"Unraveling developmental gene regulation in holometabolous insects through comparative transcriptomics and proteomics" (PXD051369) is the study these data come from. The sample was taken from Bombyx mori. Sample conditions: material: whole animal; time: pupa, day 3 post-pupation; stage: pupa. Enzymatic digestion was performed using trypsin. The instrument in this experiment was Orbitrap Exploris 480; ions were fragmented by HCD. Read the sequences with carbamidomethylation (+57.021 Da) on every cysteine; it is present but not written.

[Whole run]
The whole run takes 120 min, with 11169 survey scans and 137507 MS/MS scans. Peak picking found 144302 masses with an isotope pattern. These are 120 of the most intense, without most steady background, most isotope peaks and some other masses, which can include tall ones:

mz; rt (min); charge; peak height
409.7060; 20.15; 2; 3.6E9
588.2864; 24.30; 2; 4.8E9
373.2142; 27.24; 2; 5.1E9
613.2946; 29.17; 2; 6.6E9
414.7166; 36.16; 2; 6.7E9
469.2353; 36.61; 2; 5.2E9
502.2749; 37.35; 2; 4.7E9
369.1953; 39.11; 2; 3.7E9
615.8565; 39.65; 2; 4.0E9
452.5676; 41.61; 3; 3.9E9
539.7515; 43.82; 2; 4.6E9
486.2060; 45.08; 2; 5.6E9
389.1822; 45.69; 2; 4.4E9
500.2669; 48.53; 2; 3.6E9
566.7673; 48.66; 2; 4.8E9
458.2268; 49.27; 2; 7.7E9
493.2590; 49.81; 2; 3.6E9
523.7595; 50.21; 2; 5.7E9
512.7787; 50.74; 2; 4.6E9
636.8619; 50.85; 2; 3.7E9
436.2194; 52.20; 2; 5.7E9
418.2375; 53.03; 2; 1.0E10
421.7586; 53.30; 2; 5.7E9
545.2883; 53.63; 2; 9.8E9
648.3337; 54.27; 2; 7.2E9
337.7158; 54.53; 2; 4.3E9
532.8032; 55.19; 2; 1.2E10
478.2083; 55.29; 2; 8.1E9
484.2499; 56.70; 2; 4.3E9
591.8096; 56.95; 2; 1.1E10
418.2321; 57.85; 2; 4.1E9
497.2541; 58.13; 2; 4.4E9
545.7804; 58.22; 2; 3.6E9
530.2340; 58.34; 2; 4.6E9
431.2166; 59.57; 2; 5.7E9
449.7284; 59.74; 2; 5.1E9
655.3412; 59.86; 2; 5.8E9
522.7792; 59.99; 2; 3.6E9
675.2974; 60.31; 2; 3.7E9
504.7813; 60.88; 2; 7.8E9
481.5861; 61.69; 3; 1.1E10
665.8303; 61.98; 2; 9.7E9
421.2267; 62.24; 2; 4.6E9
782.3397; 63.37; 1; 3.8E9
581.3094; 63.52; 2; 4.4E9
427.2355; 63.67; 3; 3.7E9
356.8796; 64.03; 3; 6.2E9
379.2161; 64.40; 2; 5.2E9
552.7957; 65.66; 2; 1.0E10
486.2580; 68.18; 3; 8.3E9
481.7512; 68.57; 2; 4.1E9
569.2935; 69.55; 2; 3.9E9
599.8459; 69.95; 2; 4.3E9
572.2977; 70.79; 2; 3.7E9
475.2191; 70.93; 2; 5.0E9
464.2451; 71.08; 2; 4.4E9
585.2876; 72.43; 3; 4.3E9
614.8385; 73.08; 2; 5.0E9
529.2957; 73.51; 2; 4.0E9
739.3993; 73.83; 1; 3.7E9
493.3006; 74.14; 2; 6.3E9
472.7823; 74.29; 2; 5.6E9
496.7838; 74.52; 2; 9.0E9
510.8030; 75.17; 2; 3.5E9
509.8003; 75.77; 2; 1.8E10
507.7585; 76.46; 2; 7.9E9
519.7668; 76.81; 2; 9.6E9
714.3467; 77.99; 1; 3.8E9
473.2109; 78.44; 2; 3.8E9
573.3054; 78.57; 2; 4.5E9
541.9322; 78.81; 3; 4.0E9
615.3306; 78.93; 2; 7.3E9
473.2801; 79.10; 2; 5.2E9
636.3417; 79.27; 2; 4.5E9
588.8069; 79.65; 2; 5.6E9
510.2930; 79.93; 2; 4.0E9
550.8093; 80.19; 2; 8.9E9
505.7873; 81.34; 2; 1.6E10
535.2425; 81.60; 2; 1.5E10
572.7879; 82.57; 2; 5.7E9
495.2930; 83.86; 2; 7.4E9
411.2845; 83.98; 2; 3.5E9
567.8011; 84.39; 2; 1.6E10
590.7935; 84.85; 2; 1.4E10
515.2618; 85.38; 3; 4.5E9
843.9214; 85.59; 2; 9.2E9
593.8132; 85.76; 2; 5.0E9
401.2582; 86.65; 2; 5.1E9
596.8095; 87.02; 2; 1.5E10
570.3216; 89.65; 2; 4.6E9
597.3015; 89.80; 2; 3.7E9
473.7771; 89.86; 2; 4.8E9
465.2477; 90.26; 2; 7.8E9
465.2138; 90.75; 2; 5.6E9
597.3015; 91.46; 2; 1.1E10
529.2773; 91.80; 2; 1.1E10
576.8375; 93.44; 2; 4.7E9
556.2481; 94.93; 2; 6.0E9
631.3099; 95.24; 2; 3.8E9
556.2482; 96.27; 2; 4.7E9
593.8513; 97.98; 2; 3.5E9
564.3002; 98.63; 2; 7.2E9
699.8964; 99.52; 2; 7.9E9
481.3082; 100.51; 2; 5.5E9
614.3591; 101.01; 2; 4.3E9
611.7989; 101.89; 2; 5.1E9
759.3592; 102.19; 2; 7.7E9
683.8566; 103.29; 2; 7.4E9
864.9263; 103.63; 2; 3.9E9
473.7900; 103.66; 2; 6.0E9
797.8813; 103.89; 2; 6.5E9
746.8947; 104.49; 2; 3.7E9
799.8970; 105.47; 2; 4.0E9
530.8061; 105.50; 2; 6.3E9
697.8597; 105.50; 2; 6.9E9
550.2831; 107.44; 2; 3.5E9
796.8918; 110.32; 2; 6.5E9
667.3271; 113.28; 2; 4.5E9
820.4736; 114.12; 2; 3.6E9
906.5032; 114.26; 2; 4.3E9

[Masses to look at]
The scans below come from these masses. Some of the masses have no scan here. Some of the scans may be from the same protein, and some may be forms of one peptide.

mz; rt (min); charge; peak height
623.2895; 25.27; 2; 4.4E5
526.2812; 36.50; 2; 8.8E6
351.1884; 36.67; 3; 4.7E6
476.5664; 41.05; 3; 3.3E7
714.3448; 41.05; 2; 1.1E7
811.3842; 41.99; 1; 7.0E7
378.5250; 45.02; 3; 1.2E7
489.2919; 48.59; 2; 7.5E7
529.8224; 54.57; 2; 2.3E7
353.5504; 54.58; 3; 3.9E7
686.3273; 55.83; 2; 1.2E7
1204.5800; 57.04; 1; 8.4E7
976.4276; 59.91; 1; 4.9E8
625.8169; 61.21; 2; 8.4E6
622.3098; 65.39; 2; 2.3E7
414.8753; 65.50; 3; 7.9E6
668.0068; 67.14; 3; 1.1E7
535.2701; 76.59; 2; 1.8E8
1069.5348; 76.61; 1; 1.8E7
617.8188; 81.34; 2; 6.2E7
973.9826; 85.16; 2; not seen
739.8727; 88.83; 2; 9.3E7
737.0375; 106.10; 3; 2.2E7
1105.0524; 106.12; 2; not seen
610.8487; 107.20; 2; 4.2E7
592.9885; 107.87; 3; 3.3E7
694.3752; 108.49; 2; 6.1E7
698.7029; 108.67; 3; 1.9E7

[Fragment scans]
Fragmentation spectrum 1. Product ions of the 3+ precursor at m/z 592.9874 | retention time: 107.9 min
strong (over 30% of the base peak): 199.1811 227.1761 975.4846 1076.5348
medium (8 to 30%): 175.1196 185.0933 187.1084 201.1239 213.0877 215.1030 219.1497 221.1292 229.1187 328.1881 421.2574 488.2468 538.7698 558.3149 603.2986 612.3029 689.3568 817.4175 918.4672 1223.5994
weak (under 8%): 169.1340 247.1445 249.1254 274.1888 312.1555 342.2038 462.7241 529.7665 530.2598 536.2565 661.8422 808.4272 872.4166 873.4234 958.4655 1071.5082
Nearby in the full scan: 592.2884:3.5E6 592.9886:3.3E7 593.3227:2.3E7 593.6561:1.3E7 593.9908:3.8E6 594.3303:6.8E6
What it could be:
* LILDVFTGTQMHFVR (0.99)
Source protein: Glucose-6-phosphate 1-dehydrogenase (101746394, A0A8R2AV25)
Fragment annotation:
y1 175.1196
DV-CO internal 187.1084
a2 199.1811
LD-CO internal 201.1239
DV internal 215.1030
VF-CO internal 219.1497
FT-CO internal 221.1292
b2 227.1761
LD internal 229.1187
VF internal 247.1445
FT internal 249.1254
y2 274.1888
LDV internal 328.1881
ILD internal 342.2038
y3 421.2574
y8^2+ 488.2468
y9-H2O^2+ 529.7665
y9-NH3^2+ 530.2598
y9^2+ 538.7698
y4 558.3149
y10-H2O^2+ 603.2986
y10^2+ 612.3029
y11^2+ 661.8422
y5 689.3568
y6 817.4175
y7 918.4672
y8-NH3 958.4655
y8 975.4846
y9 1076.5348
y10 1223.5994

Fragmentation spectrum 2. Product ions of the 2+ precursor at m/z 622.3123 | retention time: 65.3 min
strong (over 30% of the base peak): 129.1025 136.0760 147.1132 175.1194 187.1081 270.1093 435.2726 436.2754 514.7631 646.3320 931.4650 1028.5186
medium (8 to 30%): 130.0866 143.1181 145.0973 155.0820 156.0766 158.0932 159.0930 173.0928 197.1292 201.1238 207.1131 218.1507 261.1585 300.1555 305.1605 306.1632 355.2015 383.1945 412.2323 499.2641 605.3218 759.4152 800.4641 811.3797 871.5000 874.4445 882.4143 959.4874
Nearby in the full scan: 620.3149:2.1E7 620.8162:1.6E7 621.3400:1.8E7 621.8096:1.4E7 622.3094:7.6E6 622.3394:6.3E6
What it could be:
* DVPGDIFSGHAK isolated at M+1 (0.99)
Source protein: Glucose-6-phosphate 1-dehydrogenase (101746394, A0A8R2AV25)
Fragment annotation:
y1-H2O 129.1025
y1-NH3 130.0866
y1 147.1132
PG internal 155.0820
a2 187.1081
VP internal 197.1292
y2-NH3 201.1238
y2 218.1507
IF internal 261.1585
PGD internal 270.1093
PGDI internal 383.1945
y4 412.2323
y5 499.2641
y10^2+ 514.7631
y6 646.3320
y7 759.4152
y8 874.4445
y9 931.4650
y10 1028.5186

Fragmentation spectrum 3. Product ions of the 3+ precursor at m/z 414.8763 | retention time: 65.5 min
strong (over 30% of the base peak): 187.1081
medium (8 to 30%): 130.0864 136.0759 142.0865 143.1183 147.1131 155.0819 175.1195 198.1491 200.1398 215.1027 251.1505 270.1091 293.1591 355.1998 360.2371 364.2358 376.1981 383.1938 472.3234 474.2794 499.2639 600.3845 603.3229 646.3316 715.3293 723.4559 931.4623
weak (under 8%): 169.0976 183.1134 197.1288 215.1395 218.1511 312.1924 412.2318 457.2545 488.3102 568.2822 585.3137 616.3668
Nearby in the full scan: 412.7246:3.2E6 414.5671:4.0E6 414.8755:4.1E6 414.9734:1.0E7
What it could be:
* DVPGDIFSGHAK (0.99)
Source protein: Glucose-6-phosphate 1-dehydrogenase (101746394, A0A8R2AV25)
Fragment annotation:
y1-NH3 130.0864
y1 147.1131
a2 187.1081
y2-H2O 200.1398
b2 215.1027
y2 218.1511
PGD internal 270.1091
PGDI internal 383.1938
y4 412.2318
y5 499.2639
y6 646.3316
y9 931.4623

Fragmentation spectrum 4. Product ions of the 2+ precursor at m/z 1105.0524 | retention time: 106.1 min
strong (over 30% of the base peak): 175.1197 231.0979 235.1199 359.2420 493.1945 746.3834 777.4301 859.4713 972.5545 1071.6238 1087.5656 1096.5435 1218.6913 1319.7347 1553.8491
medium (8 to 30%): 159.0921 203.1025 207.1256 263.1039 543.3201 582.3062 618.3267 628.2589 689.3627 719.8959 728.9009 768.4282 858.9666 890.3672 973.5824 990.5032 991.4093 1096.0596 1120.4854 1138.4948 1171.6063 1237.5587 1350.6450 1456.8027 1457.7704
What it could be:
* TEFDYPHTFVLLGASGDLAR (0.99)
Source protein: Glucose-6-phosphate 1-dehydrogenase (101746394, A0A8R2AV25)
Fragment annotation:
y1 175.1197
a2 203.1025
PH-CO internal 207.1256
b2 231.0979
PH internal 235.1199
FD internal 263.1039
y3 359.2420
b4 493.1945
PHTFV internal 582.3062
y6 618.3267
y7 689.3627
y14-H2O^2+ 719.8959
y14^2+ 728.9009
y8 746.3834
y15-H2O^2+ 768.4282
y15^2+ 777.4301
y16^2+ 858.9666
y9 859.4713
b7 890.3672
y10 972.5545
b8 991.4093
y11 1071.6238
p-H2O^2+ 1096.0596
p-NH3^2+ 1096.5435
b9-H2O 1120.4854
b9 1138.4948
y12 1218.6913
b10 1237.5587
y13 1319.7347
b11 1350.6450
y14 1456.8027
y15 1553.8491

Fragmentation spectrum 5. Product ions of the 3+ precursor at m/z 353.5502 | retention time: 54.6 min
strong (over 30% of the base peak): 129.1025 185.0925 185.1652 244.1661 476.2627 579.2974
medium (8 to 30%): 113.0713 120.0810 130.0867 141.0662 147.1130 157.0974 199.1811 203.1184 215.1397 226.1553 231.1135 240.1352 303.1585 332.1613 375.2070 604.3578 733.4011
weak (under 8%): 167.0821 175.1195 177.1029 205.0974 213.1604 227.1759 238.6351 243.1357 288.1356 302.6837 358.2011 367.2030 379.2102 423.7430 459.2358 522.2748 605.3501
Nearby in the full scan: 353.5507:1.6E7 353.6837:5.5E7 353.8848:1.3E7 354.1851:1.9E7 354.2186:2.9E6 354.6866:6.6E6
What it could be:
* VIIEKPFGR (0.99)
Source protein: Glucose-6-phosphate 1-dehydrogenase (101746394, A0A8R2AV25)
Fragment annotation:
Imm-F 120.0810
y1 175.1195
a2 185.1652
b2 213.1604
y4^2+ 238.6351
y5^2+ 302.6837
y6-H2O^2+ 358.2011
y6^2+ 367.2030
y3 379.2102
y7^2+ 423.7430
y4-NH3 459.2358
y4 476.2627
y5 604.3578
y6 733.4011

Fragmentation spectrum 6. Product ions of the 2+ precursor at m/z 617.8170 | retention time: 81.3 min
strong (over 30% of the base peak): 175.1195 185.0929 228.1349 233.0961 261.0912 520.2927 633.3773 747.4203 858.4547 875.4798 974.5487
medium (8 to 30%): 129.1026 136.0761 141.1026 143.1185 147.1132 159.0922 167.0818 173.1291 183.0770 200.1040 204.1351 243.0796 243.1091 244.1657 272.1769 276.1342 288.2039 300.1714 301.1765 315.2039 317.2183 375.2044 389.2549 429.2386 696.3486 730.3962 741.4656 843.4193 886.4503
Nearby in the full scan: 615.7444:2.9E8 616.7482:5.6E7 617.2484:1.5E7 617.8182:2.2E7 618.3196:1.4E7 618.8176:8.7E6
What it could be:
* EMVQNLMTIR (0.99)
Source protein: Glucose-6-phosphate 1-dehydrogenase (101746394, A0A8R2AV25)
Fragment annotation:
y1 175.1195
VQ internal 228.1349
a2 233.0961
b2-H2O 243.0796
QN internal 243.1091
b2 261.0912
y2 288.2039
y3 389.2549
y7-H2O^2+ 429.2386
y4 520.2927
y5 633.3773
y6-NH3 730.3962
y6 747.4203
y7-NH3 858.4547
y7 875.4798
y8 974.5487

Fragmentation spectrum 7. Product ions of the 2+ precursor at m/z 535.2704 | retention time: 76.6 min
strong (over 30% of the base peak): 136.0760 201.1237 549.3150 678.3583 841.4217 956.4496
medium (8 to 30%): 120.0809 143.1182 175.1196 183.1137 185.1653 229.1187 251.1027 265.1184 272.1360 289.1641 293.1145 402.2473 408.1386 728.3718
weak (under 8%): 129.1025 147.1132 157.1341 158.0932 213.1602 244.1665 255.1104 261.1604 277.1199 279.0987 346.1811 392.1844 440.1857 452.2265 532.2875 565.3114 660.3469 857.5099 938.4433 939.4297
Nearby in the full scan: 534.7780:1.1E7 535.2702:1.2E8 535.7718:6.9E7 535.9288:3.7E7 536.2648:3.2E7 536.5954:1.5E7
What it could be:
* IDYEFLNR (0.99)
Source protein: Glucose-6-phosphate 1-dehydrogenase (101746394, A0A8R2AV25)
Fragment annotation:
Imm-F 120.0809
Imm-Y 136.0760
y1-NH3 158.0932
y1 175.1196
a2 201.1237
b2 229.1187
DY-CO internal 251.1027
FL internal 261.1604
YE-CO internal 265.1184
y2-NH3 272.1360
EF internal 277.1199
DY internal 279.0987
y2 289.1641
YE internal 293.1145
b3 392.1844
y3 402.2473
DYE internal 408.1386
YEF internal 440.1857
y4-NH3 532.2875
y4 549.3150
y5-H2O 660.3469
y5 678.3583
y6 841.4217
y7-H2O 938.4433
y7-NH3 939.4297
y7 956.4496

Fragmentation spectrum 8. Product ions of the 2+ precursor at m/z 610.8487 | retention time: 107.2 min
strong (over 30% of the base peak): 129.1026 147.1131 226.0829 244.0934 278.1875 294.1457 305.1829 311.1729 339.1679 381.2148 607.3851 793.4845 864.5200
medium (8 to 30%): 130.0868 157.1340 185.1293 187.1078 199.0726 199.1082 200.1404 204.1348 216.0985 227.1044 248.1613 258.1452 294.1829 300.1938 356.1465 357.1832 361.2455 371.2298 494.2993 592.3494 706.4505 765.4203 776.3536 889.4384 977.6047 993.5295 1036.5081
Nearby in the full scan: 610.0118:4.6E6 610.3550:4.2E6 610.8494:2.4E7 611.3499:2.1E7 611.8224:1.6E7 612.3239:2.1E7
What it could be:
* ENIASVLISFK (0.99)
Source protein: Glucose-6-phosphate 1-dehydrogenase (101746394, A0A8R2AV25)
Fragment annotation:
y1-H2O 129.1026
y1-NH3 130.0868
y1 147.1131
IA-CO internal 157.1340
IA internal 185.1293
SV internal 187.1078
a2 216.0985
b2-H2O 226.0829
b2 244.0934
ASV internal 258.1452
y2 294.1829
SVL internal 300.1938
b3-H2O 339.1679
IASV internal 371.2298
y3 381.2148
y4 494.2993
y5 607.3851
y6 706.4505
y7 793.4845
y8 864.5200
y9 977.6047

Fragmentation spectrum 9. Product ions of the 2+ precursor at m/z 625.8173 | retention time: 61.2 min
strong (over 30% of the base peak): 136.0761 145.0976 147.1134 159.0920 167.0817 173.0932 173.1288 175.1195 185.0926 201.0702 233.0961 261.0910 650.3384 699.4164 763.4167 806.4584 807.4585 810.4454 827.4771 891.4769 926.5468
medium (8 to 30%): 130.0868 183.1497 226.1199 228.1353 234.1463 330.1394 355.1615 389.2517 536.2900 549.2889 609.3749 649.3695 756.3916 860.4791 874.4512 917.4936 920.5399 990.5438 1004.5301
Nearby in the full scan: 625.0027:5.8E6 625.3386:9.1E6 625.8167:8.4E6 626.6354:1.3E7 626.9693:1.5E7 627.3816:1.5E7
Compared with scan 6, the neutral mass is about 16.00 Da heavier. The peaks in common include that scan's b2, y1 and y3. Moved by the same mass: scan 6's y4 to 536.2900, y5 to 649.3695, y6 to 763.4167, y7 to 891.4769, y8 to 990.5438.
What it could be:
* EMVQNLM[Oxidation]TIR (0.99)
Source protein: Glucose-6-phosphate 1-dehydrogenase (101746394, A0A8R2AV25)
Fragment annotation:
y1 175.1195
a2 233.0961
b2 261.0910
y3 389.2517
y4 536.2900
y5 649.3695
y6-CH4SO 699.4164
y6 763.4167
y7-CH4SO 827.4771
y7-NH3 874.4512
y7 891.4769
y8-CH4SO 926.5468
y8 990.5438
Probably co-isolated: TATKPQEISGPITSLSDK [z=3] - y1 147.1134, b2 173.0932, y5 549.2889, y6 650.3384, b7 756.3916, y8 860.4791, y9 917.4936, y10 1004.5301

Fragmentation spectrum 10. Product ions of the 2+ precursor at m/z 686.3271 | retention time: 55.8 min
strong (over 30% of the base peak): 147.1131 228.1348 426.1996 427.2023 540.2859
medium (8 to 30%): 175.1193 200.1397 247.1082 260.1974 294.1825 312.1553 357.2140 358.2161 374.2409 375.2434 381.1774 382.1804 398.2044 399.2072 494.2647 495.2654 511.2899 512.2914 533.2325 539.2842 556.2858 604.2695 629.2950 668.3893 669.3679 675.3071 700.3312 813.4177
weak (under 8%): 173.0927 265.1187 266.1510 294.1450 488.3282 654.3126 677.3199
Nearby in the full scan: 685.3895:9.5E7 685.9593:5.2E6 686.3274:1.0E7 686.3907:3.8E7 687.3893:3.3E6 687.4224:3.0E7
What it could be:
* EADDKLAGYDFK (0.90)
Source protein: Glucose-6-phosphate 1-dehydrogenase (101746394, A0A8R2AV25)
Fragment annotation:
y1 147.1131
a2 173.0927
y2 294.1825
DKL internal 357.2140
y7-H2O^2+ 398.2044
b11-H2O^2+ 604.2695
y5 629.2950
b6-H2O 654.3126
p-H2O^2+ 677.3199
y6 700.3312
y7 813.4177

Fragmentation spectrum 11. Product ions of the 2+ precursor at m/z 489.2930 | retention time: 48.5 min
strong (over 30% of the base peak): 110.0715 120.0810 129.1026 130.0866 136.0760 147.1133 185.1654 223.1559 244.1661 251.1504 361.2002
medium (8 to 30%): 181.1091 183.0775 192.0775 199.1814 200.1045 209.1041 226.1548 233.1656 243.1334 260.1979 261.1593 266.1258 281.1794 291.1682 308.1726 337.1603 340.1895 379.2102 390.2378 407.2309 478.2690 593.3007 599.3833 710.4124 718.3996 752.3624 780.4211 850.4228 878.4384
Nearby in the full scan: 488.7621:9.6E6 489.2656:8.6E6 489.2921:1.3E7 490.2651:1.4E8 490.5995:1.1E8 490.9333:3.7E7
What it could be:
* HIQPIELK (0.99)
Source protein: Glucose-6-phosphate 1-dehydrogenase (101746394, A0A8R2AV25)
Fragment annotation:
Imm-H 110.0715
y1-H2O 129.1026
y1-NH3 130.0866
y1 147.1133
a2 223.1559
IE internal 243.1334
b2 251.1504
y2 260.1979
PIE internal 340.1895
b3-H2O 361.2002
b3 379.2102
b7-H2O^2+ 407.2309
y5 599.3833
y6-NH3 710.4124
b6 718.3996

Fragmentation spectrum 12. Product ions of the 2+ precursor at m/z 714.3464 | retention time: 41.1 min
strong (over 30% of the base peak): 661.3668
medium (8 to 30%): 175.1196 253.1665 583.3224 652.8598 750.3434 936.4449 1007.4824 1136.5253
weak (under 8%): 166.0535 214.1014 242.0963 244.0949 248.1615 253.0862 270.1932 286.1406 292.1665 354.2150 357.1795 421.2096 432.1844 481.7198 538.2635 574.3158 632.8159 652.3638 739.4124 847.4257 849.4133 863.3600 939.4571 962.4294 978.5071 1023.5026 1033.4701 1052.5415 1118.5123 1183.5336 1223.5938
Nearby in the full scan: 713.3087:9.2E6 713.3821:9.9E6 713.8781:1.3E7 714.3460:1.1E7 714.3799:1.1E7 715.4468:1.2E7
What it could be:
* YKEASVPDAYER (0.99)
Source protein: Glucose-6-phosphate 1-dehydrogenase (101746394, A0A8R2AV25)
Fragment annotation:
y1 175.1196
b2 292.1665
b3 421.2096
y4 538.2635
y11^2+ 632.8159
y6 750.3434
y7 849.4133
y8 936.4449
y9 1007.4824
y10-H2O 1118.5123
y10 1136.5253

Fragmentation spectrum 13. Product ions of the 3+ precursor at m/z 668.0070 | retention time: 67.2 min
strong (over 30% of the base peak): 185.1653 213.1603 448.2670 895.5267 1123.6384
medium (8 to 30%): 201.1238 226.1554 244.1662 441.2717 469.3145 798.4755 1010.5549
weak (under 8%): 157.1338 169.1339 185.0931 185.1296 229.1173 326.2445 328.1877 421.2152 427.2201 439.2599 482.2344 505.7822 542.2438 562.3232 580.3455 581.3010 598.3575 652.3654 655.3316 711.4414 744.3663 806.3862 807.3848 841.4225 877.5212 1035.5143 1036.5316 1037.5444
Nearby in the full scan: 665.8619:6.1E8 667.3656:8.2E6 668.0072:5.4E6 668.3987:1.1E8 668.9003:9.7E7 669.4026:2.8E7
What it could be:
* DLEDNHIKPVPYVYGSR (0.90)
Source protein: Glucose-6-phosphate 1-dehydrogenase (101746394, A0A8R2AV25)
Fragment annotation:
a2 201.1238
b2 229.1173
y7^2+ 421.2152
y4 482.2344
y5 581.3010
y6 744.3663
y7 841.4225
y9 1037.5444

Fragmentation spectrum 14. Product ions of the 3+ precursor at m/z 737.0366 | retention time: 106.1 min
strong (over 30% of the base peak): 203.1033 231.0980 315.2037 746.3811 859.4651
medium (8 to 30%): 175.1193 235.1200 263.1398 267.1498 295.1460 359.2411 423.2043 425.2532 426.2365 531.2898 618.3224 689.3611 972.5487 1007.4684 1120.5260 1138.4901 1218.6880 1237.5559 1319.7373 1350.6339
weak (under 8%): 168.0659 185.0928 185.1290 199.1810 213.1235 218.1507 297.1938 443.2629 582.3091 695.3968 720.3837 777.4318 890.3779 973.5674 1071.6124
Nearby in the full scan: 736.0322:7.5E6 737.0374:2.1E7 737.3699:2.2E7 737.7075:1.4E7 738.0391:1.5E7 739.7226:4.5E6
Same neutral mass as scan 4, at another charge and at about the same time. Recurring here: scan 4's y7, y8, y9, y10, y11, y12, y13 and y15^2+.
What it could be:
* TEFDYPHTFVLLGASGDLAR (0.99)
Source protein: Glucose-6-phosphate 1-dehydrogenase (101746394, A0A8R2AV25)
Fragment annotation:
y1 175.1193
LA internal 185.1290
a2 203.1033
b2 231.0980
PH internal 235.1200
y3 359.2411
y5 531.2898
PHTFV internal 582.3091
y6 618.3224
y7 689.3611
y14-NH3^2+ 720.3837
y8 746.3811
y15^2+ 777.4318
y9 859.4651
b7 890.3779
y10 972.5487
y11 1071.6124
b9 1138.4901
y12 1218.6880
b10 1237.5559
y13 1319.7373
b11 1350.6339

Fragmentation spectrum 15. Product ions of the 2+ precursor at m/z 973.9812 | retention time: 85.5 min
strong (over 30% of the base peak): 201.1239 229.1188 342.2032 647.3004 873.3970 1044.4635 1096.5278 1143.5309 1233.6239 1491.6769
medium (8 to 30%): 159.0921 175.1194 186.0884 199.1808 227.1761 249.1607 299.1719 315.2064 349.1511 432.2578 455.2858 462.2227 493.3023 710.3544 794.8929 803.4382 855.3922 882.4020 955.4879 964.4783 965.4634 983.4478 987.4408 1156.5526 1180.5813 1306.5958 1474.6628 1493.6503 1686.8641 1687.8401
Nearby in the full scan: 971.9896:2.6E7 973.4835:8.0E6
What it could be:
* DILIGQYVGNPEGQGEEK isolated at M+1 (0.99)
Source protein: Glucose-6-phosphate 1-dehydrogenase (101746394, A0A8R2AV25)
Fragment annotation:
GQ internal 186.0884
IL-CO internal 199.1808
a2 201.1239
IL internal 227.1761
b2 229.1188
IGQ internal 299.1719
b3 342.2032
GQY internal 349.1511
b4 455.2858
y4 462.2227
y6 647.3004
b7 803.4382
y8-H2O 855.3922
y8 873.3970
p-H2O^2+ 964.4783
y9 987.4408
y10 1044.4635
y11 1143.5309
y12 1306.5958
y14 1491.6769

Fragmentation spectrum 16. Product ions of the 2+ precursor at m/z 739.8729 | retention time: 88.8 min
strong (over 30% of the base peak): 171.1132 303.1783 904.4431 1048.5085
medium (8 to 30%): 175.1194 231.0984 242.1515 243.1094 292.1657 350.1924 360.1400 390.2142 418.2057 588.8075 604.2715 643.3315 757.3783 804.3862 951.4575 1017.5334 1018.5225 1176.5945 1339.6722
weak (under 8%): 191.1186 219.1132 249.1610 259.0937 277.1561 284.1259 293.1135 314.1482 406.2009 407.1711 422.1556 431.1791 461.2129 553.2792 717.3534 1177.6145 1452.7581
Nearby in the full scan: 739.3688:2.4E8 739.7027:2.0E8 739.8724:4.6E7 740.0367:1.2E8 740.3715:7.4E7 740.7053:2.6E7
What it could be:
* FANQIFNPAWNR isolated at M+1 (0.99)
Source protein: Glucose-6-phosphate 1-dehydrogenase (101746394, A0A8R2AV25)
Fragment annotation:
y1 175.1194
a2 191.1186
b2 219.1132
ANQ internal 314.1482
b4 461.2129
y5 643.3315
y6 757.3783
y7 904.4431
y8 1017.5334

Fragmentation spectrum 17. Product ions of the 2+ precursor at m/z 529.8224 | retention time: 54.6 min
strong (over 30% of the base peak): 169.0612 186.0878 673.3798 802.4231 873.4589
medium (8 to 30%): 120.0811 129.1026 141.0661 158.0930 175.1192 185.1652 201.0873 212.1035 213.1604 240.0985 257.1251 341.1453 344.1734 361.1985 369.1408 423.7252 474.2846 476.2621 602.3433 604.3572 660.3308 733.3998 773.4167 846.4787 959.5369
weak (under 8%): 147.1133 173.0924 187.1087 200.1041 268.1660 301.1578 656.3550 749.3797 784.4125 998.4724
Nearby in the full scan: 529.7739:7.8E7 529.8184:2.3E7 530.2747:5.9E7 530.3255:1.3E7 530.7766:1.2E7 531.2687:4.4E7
The same neutral mass as scan 5, at another charge and at about the same time. Shared peaks include that scan's b2, y1, y4, y5 and y6.
What it could be:
* VIIEKPFGR (0.99)
Source protein: Glucose-6-phosphate 1-dehydrogenase (101746394, A0A8R2AV25)
Fragment annotation:
Imm-F 120.0811
y1-NH3 158.0930
y1 175.1192
a2 185.1652
b2 213.1604
y4 476.2621
y5 604.3572
y6 733.3998
y7 846.4787
Probably co-isolated: ANAEAQLWR [z=2] - b2 186.0878, b3 257.1251, y2 361.1985, y3 474.2846, y4 602.3433, y5 673.3798, y6 802.4231, y7 873.4589

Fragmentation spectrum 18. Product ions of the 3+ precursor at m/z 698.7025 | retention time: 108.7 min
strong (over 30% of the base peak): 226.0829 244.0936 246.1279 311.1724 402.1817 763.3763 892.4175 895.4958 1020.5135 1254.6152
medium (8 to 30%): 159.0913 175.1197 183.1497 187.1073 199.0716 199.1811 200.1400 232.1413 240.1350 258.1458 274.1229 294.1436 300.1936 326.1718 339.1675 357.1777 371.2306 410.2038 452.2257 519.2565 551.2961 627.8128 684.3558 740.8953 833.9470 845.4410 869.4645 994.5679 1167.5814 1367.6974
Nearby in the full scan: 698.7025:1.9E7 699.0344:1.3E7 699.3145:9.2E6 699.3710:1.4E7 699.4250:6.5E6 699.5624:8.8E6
Relative to scan 8, the neutral mass is about 873.40 Da heavier. The peaks in common include that scan's b2. Moved by the same mass: that scan's y1 to 1020.5135 (y9 here), y2 to 1167.5814 (y10 here), y3 to 1254.6152 (y11 here), y4 to 1367.6974 (y12 here).
What it could be:
* ENIASVLISFKEPFGTEGR (0.99)
Source protein: Glucose-6-phosphate 1-dehydrogenase (101746394, A0A8R2AV25)
Fragment annotation:
y1 175.1197
SV internal 187.1073
b2-H2O 226.0829
y2 232.1413
KE-H2O internal 240.1350
b2 244.0936
KE internal 258.1458
SVL internal 300.1936
b3-H2O 339.1675
b3 357.1777
IASV internal 371.2306
b4-H2O 410.2038
y5 519.2565
y11^2+ 627.8128
y12^2+ 684.3558
y13^2+ 740.8953
y7 763.3763
y15^2+ 833.9470
y16^2+ 869.4645
y8 892.4175
y9 1020.5135
y10 1167.5814
y11 1254.6152
y12 1367.6974

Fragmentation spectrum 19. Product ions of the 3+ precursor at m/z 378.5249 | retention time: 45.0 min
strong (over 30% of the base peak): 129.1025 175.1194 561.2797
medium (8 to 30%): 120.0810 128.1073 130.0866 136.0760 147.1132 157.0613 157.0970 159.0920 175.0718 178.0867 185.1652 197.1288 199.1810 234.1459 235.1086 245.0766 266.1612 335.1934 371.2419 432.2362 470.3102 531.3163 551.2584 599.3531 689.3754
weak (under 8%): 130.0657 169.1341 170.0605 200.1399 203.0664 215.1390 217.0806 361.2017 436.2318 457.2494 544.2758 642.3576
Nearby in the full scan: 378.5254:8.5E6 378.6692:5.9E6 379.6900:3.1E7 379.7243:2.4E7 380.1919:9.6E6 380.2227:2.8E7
What it could be:
* SDELKEAWR (0.99)
Source protein: Glucose-6-phosphate 1-dehydrogenase (101746394, A0A8R2AV25)
Fragment annotation:
Imm-W 159.0920
a2 175.0718
y1 175.1194
b2 203.0664
y2 361.2017
y3 432.2362
y7-H2O^2+ 457.2494
y4 561.2797
y5 689.3754

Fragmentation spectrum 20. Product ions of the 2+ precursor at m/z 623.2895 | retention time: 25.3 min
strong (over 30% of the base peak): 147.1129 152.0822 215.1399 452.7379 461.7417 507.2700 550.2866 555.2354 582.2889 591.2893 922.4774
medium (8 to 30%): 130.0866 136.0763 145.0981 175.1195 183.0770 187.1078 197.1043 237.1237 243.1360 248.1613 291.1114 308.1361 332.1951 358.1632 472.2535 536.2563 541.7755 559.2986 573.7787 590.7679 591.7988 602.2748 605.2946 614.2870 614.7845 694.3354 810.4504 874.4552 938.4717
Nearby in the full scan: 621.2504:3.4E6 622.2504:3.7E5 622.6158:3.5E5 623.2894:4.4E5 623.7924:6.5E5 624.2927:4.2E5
What it could be: none found

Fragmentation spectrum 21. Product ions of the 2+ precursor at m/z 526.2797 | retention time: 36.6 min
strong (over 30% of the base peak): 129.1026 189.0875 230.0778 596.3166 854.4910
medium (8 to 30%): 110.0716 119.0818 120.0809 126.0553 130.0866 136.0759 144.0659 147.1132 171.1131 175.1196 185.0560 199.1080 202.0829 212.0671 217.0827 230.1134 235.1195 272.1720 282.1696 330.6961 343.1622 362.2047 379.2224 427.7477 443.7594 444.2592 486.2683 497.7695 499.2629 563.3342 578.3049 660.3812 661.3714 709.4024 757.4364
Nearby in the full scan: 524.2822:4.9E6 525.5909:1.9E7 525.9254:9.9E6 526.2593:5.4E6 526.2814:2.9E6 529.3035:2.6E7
What it could be:
* DNLLPHNTK (0.99)
Source protein: Glucose-6-phosphate 1-dehydrogenase (101746394, A0A8R2AV25)
Fragment annotation:
Imm-H 110.0716
y1-H2O 129.1026
y1-NH3 130.0866
y1 147.1132
a2 202.0829
b2-H2O 212.0671
b2 230.0778
b3 343.1622
y3 362.2047
y4 499.2629
y5-H2O 578.3049
y5 596.3166
y6 709.4024

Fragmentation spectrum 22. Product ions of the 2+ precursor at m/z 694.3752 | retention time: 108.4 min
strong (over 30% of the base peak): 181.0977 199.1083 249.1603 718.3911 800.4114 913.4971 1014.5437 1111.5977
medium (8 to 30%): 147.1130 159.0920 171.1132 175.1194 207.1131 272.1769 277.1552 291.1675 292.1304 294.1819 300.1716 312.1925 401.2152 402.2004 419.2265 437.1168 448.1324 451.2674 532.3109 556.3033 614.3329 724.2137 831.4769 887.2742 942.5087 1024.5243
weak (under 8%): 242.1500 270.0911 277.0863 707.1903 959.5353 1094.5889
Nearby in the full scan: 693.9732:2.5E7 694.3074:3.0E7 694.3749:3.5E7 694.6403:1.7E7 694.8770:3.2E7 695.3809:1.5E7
What it could be:
* IYPTIWYLYR (0.99)
Source protein: Glucose-6-phosphate 1-dehydrogenase (101746394, A0A8R2AV25)
Fragment annotation:
Imm-W 159.0920
PT-CO internal 171.1132
y1 175.1194
PT-H2O internal 181.0977
PT internal 199.1083
a2 249.1603
IW-CO internal 272.1769
b2 277.1552
PTI-H2O internal 294.1819
IW internal 300.1716
PTI internal 312.1925
y3 451.2674
y8^2+ 556.3033
y4 614.3329
y5 800.4114
y6 913.4971
y7 1014.5437
y8 1111.5977

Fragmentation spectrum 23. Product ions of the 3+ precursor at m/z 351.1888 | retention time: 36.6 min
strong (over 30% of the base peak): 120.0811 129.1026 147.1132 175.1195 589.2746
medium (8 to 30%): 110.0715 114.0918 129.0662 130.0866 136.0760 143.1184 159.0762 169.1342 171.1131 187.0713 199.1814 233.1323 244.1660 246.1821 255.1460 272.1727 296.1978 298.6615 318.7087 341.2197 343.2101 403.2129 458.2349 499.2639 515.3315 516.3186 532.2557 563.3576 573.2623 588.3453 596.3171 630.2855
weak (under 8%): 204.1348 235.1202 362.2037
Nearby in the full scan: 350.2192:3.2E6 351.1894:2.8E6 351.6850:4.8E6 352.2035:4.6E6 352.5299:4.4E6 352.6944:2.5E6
Same neutral mass as scan 21, in a different charge state and at about the same time. Recurring here: scan 21's y1, y3, y4 and y5.
What it could be:
* DNLLPHNTK (0.98)
Source protein: Glucose-6-phosphate 1-dehydrogenase (101746394, A0A8R2AV25)
Fragment annotation:
Imm-H 110.0715
y1-H2O 129.1026
y1-NH3 130.0866
y1 147.1132
y5^2+ 298.6615
y3 362.2037
y4 499.2639
y5 596.3171

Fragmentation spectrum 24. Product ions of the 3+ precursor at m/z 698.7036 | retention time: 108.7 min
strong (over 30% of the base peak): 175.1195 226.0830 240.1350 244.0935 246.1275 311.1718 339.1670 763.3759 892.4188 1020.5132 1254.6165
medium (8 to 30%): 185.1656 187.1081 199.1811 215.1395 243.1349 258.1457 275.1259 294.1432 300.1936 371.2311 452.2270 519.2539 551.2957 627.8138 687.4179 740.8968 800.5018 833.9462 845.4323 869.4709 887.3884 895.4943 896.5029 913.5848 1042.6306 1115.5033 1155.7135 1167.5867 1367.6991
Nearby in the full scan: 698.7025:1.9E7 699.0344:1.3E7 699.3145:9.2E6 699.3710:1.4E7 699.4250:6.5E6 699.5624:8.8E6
Same precursor as scan 18 and at about the same time. Recurring here: scan 18's y9, y10, y11, y11^2+, y12, y13^2+, y15^2+ and y16^2+.
What it could be:
* ENIASVLISFKEPFGTEGR (0.99)
Source protein: Glucose-6-phosphate 1-dehydrogenase (101746394, A0A8R2AV25)
Fragment annotation:
y1 175.1195
SV internal 187.1081
b2-H2O 226.0830
KE-H2O internal 240.1350
b2 244.0935
KE internal 258.1457
SVL internal 300.1936
b3-H2O 339.1670
IASV internal 371.2311
y5 519.2539
y11^2+ 627.8138
y13^2+ 740.8968
y7 763.3759
y15^2+ 833.9462
y16^2+ 869.4709
y8 892.4188
y9 1020.5132
y10 1167.5867
y11 1254.6165
y12 1367.6991

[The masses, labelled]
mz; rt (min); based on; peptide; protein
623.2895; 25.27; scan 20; no label; -
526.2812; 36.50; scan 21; DNLLPHNTK; Glucose-6-phosphate 1-dehydrogenase (A0A8R2AV25)
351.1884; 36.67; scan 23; DNLLPHNTK; Glucose-6-phosphate 1-dehydrogenase (A0A8R2AV25)
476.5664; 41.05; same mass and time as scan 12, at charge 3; YKEASVPDAYER; Glucose-6-phosphate 1-dehydrogenase (A0A8R2AV25)
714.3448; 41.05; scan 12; YKEASVPDAYER; Glucose-6-phosphate 1-dehydrogenase (A0A8R2AV25)
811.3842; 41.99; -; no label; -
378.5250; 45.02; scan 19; SDELKEAWR; Glucose-6-phosphate 1-dehydrogenase (A0A8R2AV25)
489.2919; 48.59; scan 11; HIQPIELK; Glucose-6-phosphate 1-dehydrogenase (A0A8R2AV25)
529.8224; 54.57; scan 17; VIIEKPFGR; Glucose-6-phosphate 1-dehydrogenase (A0A8R2AV25)
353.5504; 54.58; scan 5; VIIEKPFGR; Glucose-6-phosphate 1-dehydrogenase (A0A8R2AV25)
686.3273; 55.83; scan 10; EADDKLAGYDFK; Glucose-6-phosphate 1-dehydrogenase (A0A8R2AV25)
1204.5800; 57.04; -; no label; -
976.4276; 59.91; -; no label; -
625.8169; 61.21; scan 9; EMVQNLM[Oxidation]TIR; Glucose-6-phosphate 1-dehydrogenase (A0A8R2AV25)
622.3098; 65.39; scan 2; DVPGDIFSGHAK isolated at M+1; Glucose-6-phosphate 1-dehydrogenase (A0A8R2AV25)
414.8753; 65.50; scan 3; DVPGDIFSGHAK; Glucose-6-phosphate 1-dehydrogenase (A0A8R2AV25)
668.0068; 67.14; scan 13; DLEDNHIKPVPYVYGSR; Glucose-6-phosphate 1-dehydrogenase (A0A8R2AV25)
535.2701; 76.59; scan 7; IDYEFLNR; Glucose-6-phosphate 1-dehydrogenase (A0A8R2AV25)
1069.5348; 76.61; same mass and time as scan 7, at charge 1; IDYEFLNR; Glucose-6-phosphate 1-dehydrogenase (A0A8R2AV25)
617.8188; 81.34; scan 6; EMVQNLMTIR; Glucose-6-phosphate 1-dehydrogenase (A0A8R2AV25)
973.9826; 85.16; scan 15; DILIGQYVGNPEGQGEEK isolated at M+1; Glucose-6-phosphate 1-dehydrogenase (A0A8R2AV25)
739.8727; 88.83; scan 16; FANQIFNPAWNR isolated at M+1; Glucose-6-phosphate 1-dehydrogenase (A0A8R2AV25)
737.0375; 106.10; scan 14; TEFDYPHTFVLLGASGDLAR; Glucose-6-phosphate 1-dehydrogenase (A0A8R2AV25)
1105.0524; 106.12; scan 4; TEFDYPHTFVLLGASGDLAR; Glucose-6-phosphate 1-dehydrogenase (A0A8R2AV25)
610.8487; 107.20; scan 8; ENIASVLISFK; Glucose-6-phosphate 1-dehydrogenase (A0A8R2AV25)
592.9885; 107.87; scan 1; LILDVFTGTQMHFVR; Glucose-6-phosphate 1-dehydrogenase (A0A8R2AV25)
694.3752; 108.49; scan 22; IYPTIWYLYR; Glucose-6-phosphate 1-dehydrogenase (A0A8R2AV25)
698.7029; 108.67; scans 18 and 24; ENIASVLISFKEPFGTEGR; Glucose-6-phosphate 1-dehydrogenase (A0A8R2AV25)

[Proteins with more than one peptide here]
- Scans 1, 2, 3, 4, 5, 6, 7, 8, 9, 10, 11, 12, 13, 14, 15, 16, 17, 18, 19, 21, 22, 23 and 24: 17 peptides of Glucose-6-phosphate 1-dehydrogenase (101746394, A0A8R2AV25). These scans cover residues 5-24, 27-45, 95-102, 146-154, 185-225, 273-298, 354-365, 407-442, 450-466 and 470-481 of its 493 residues.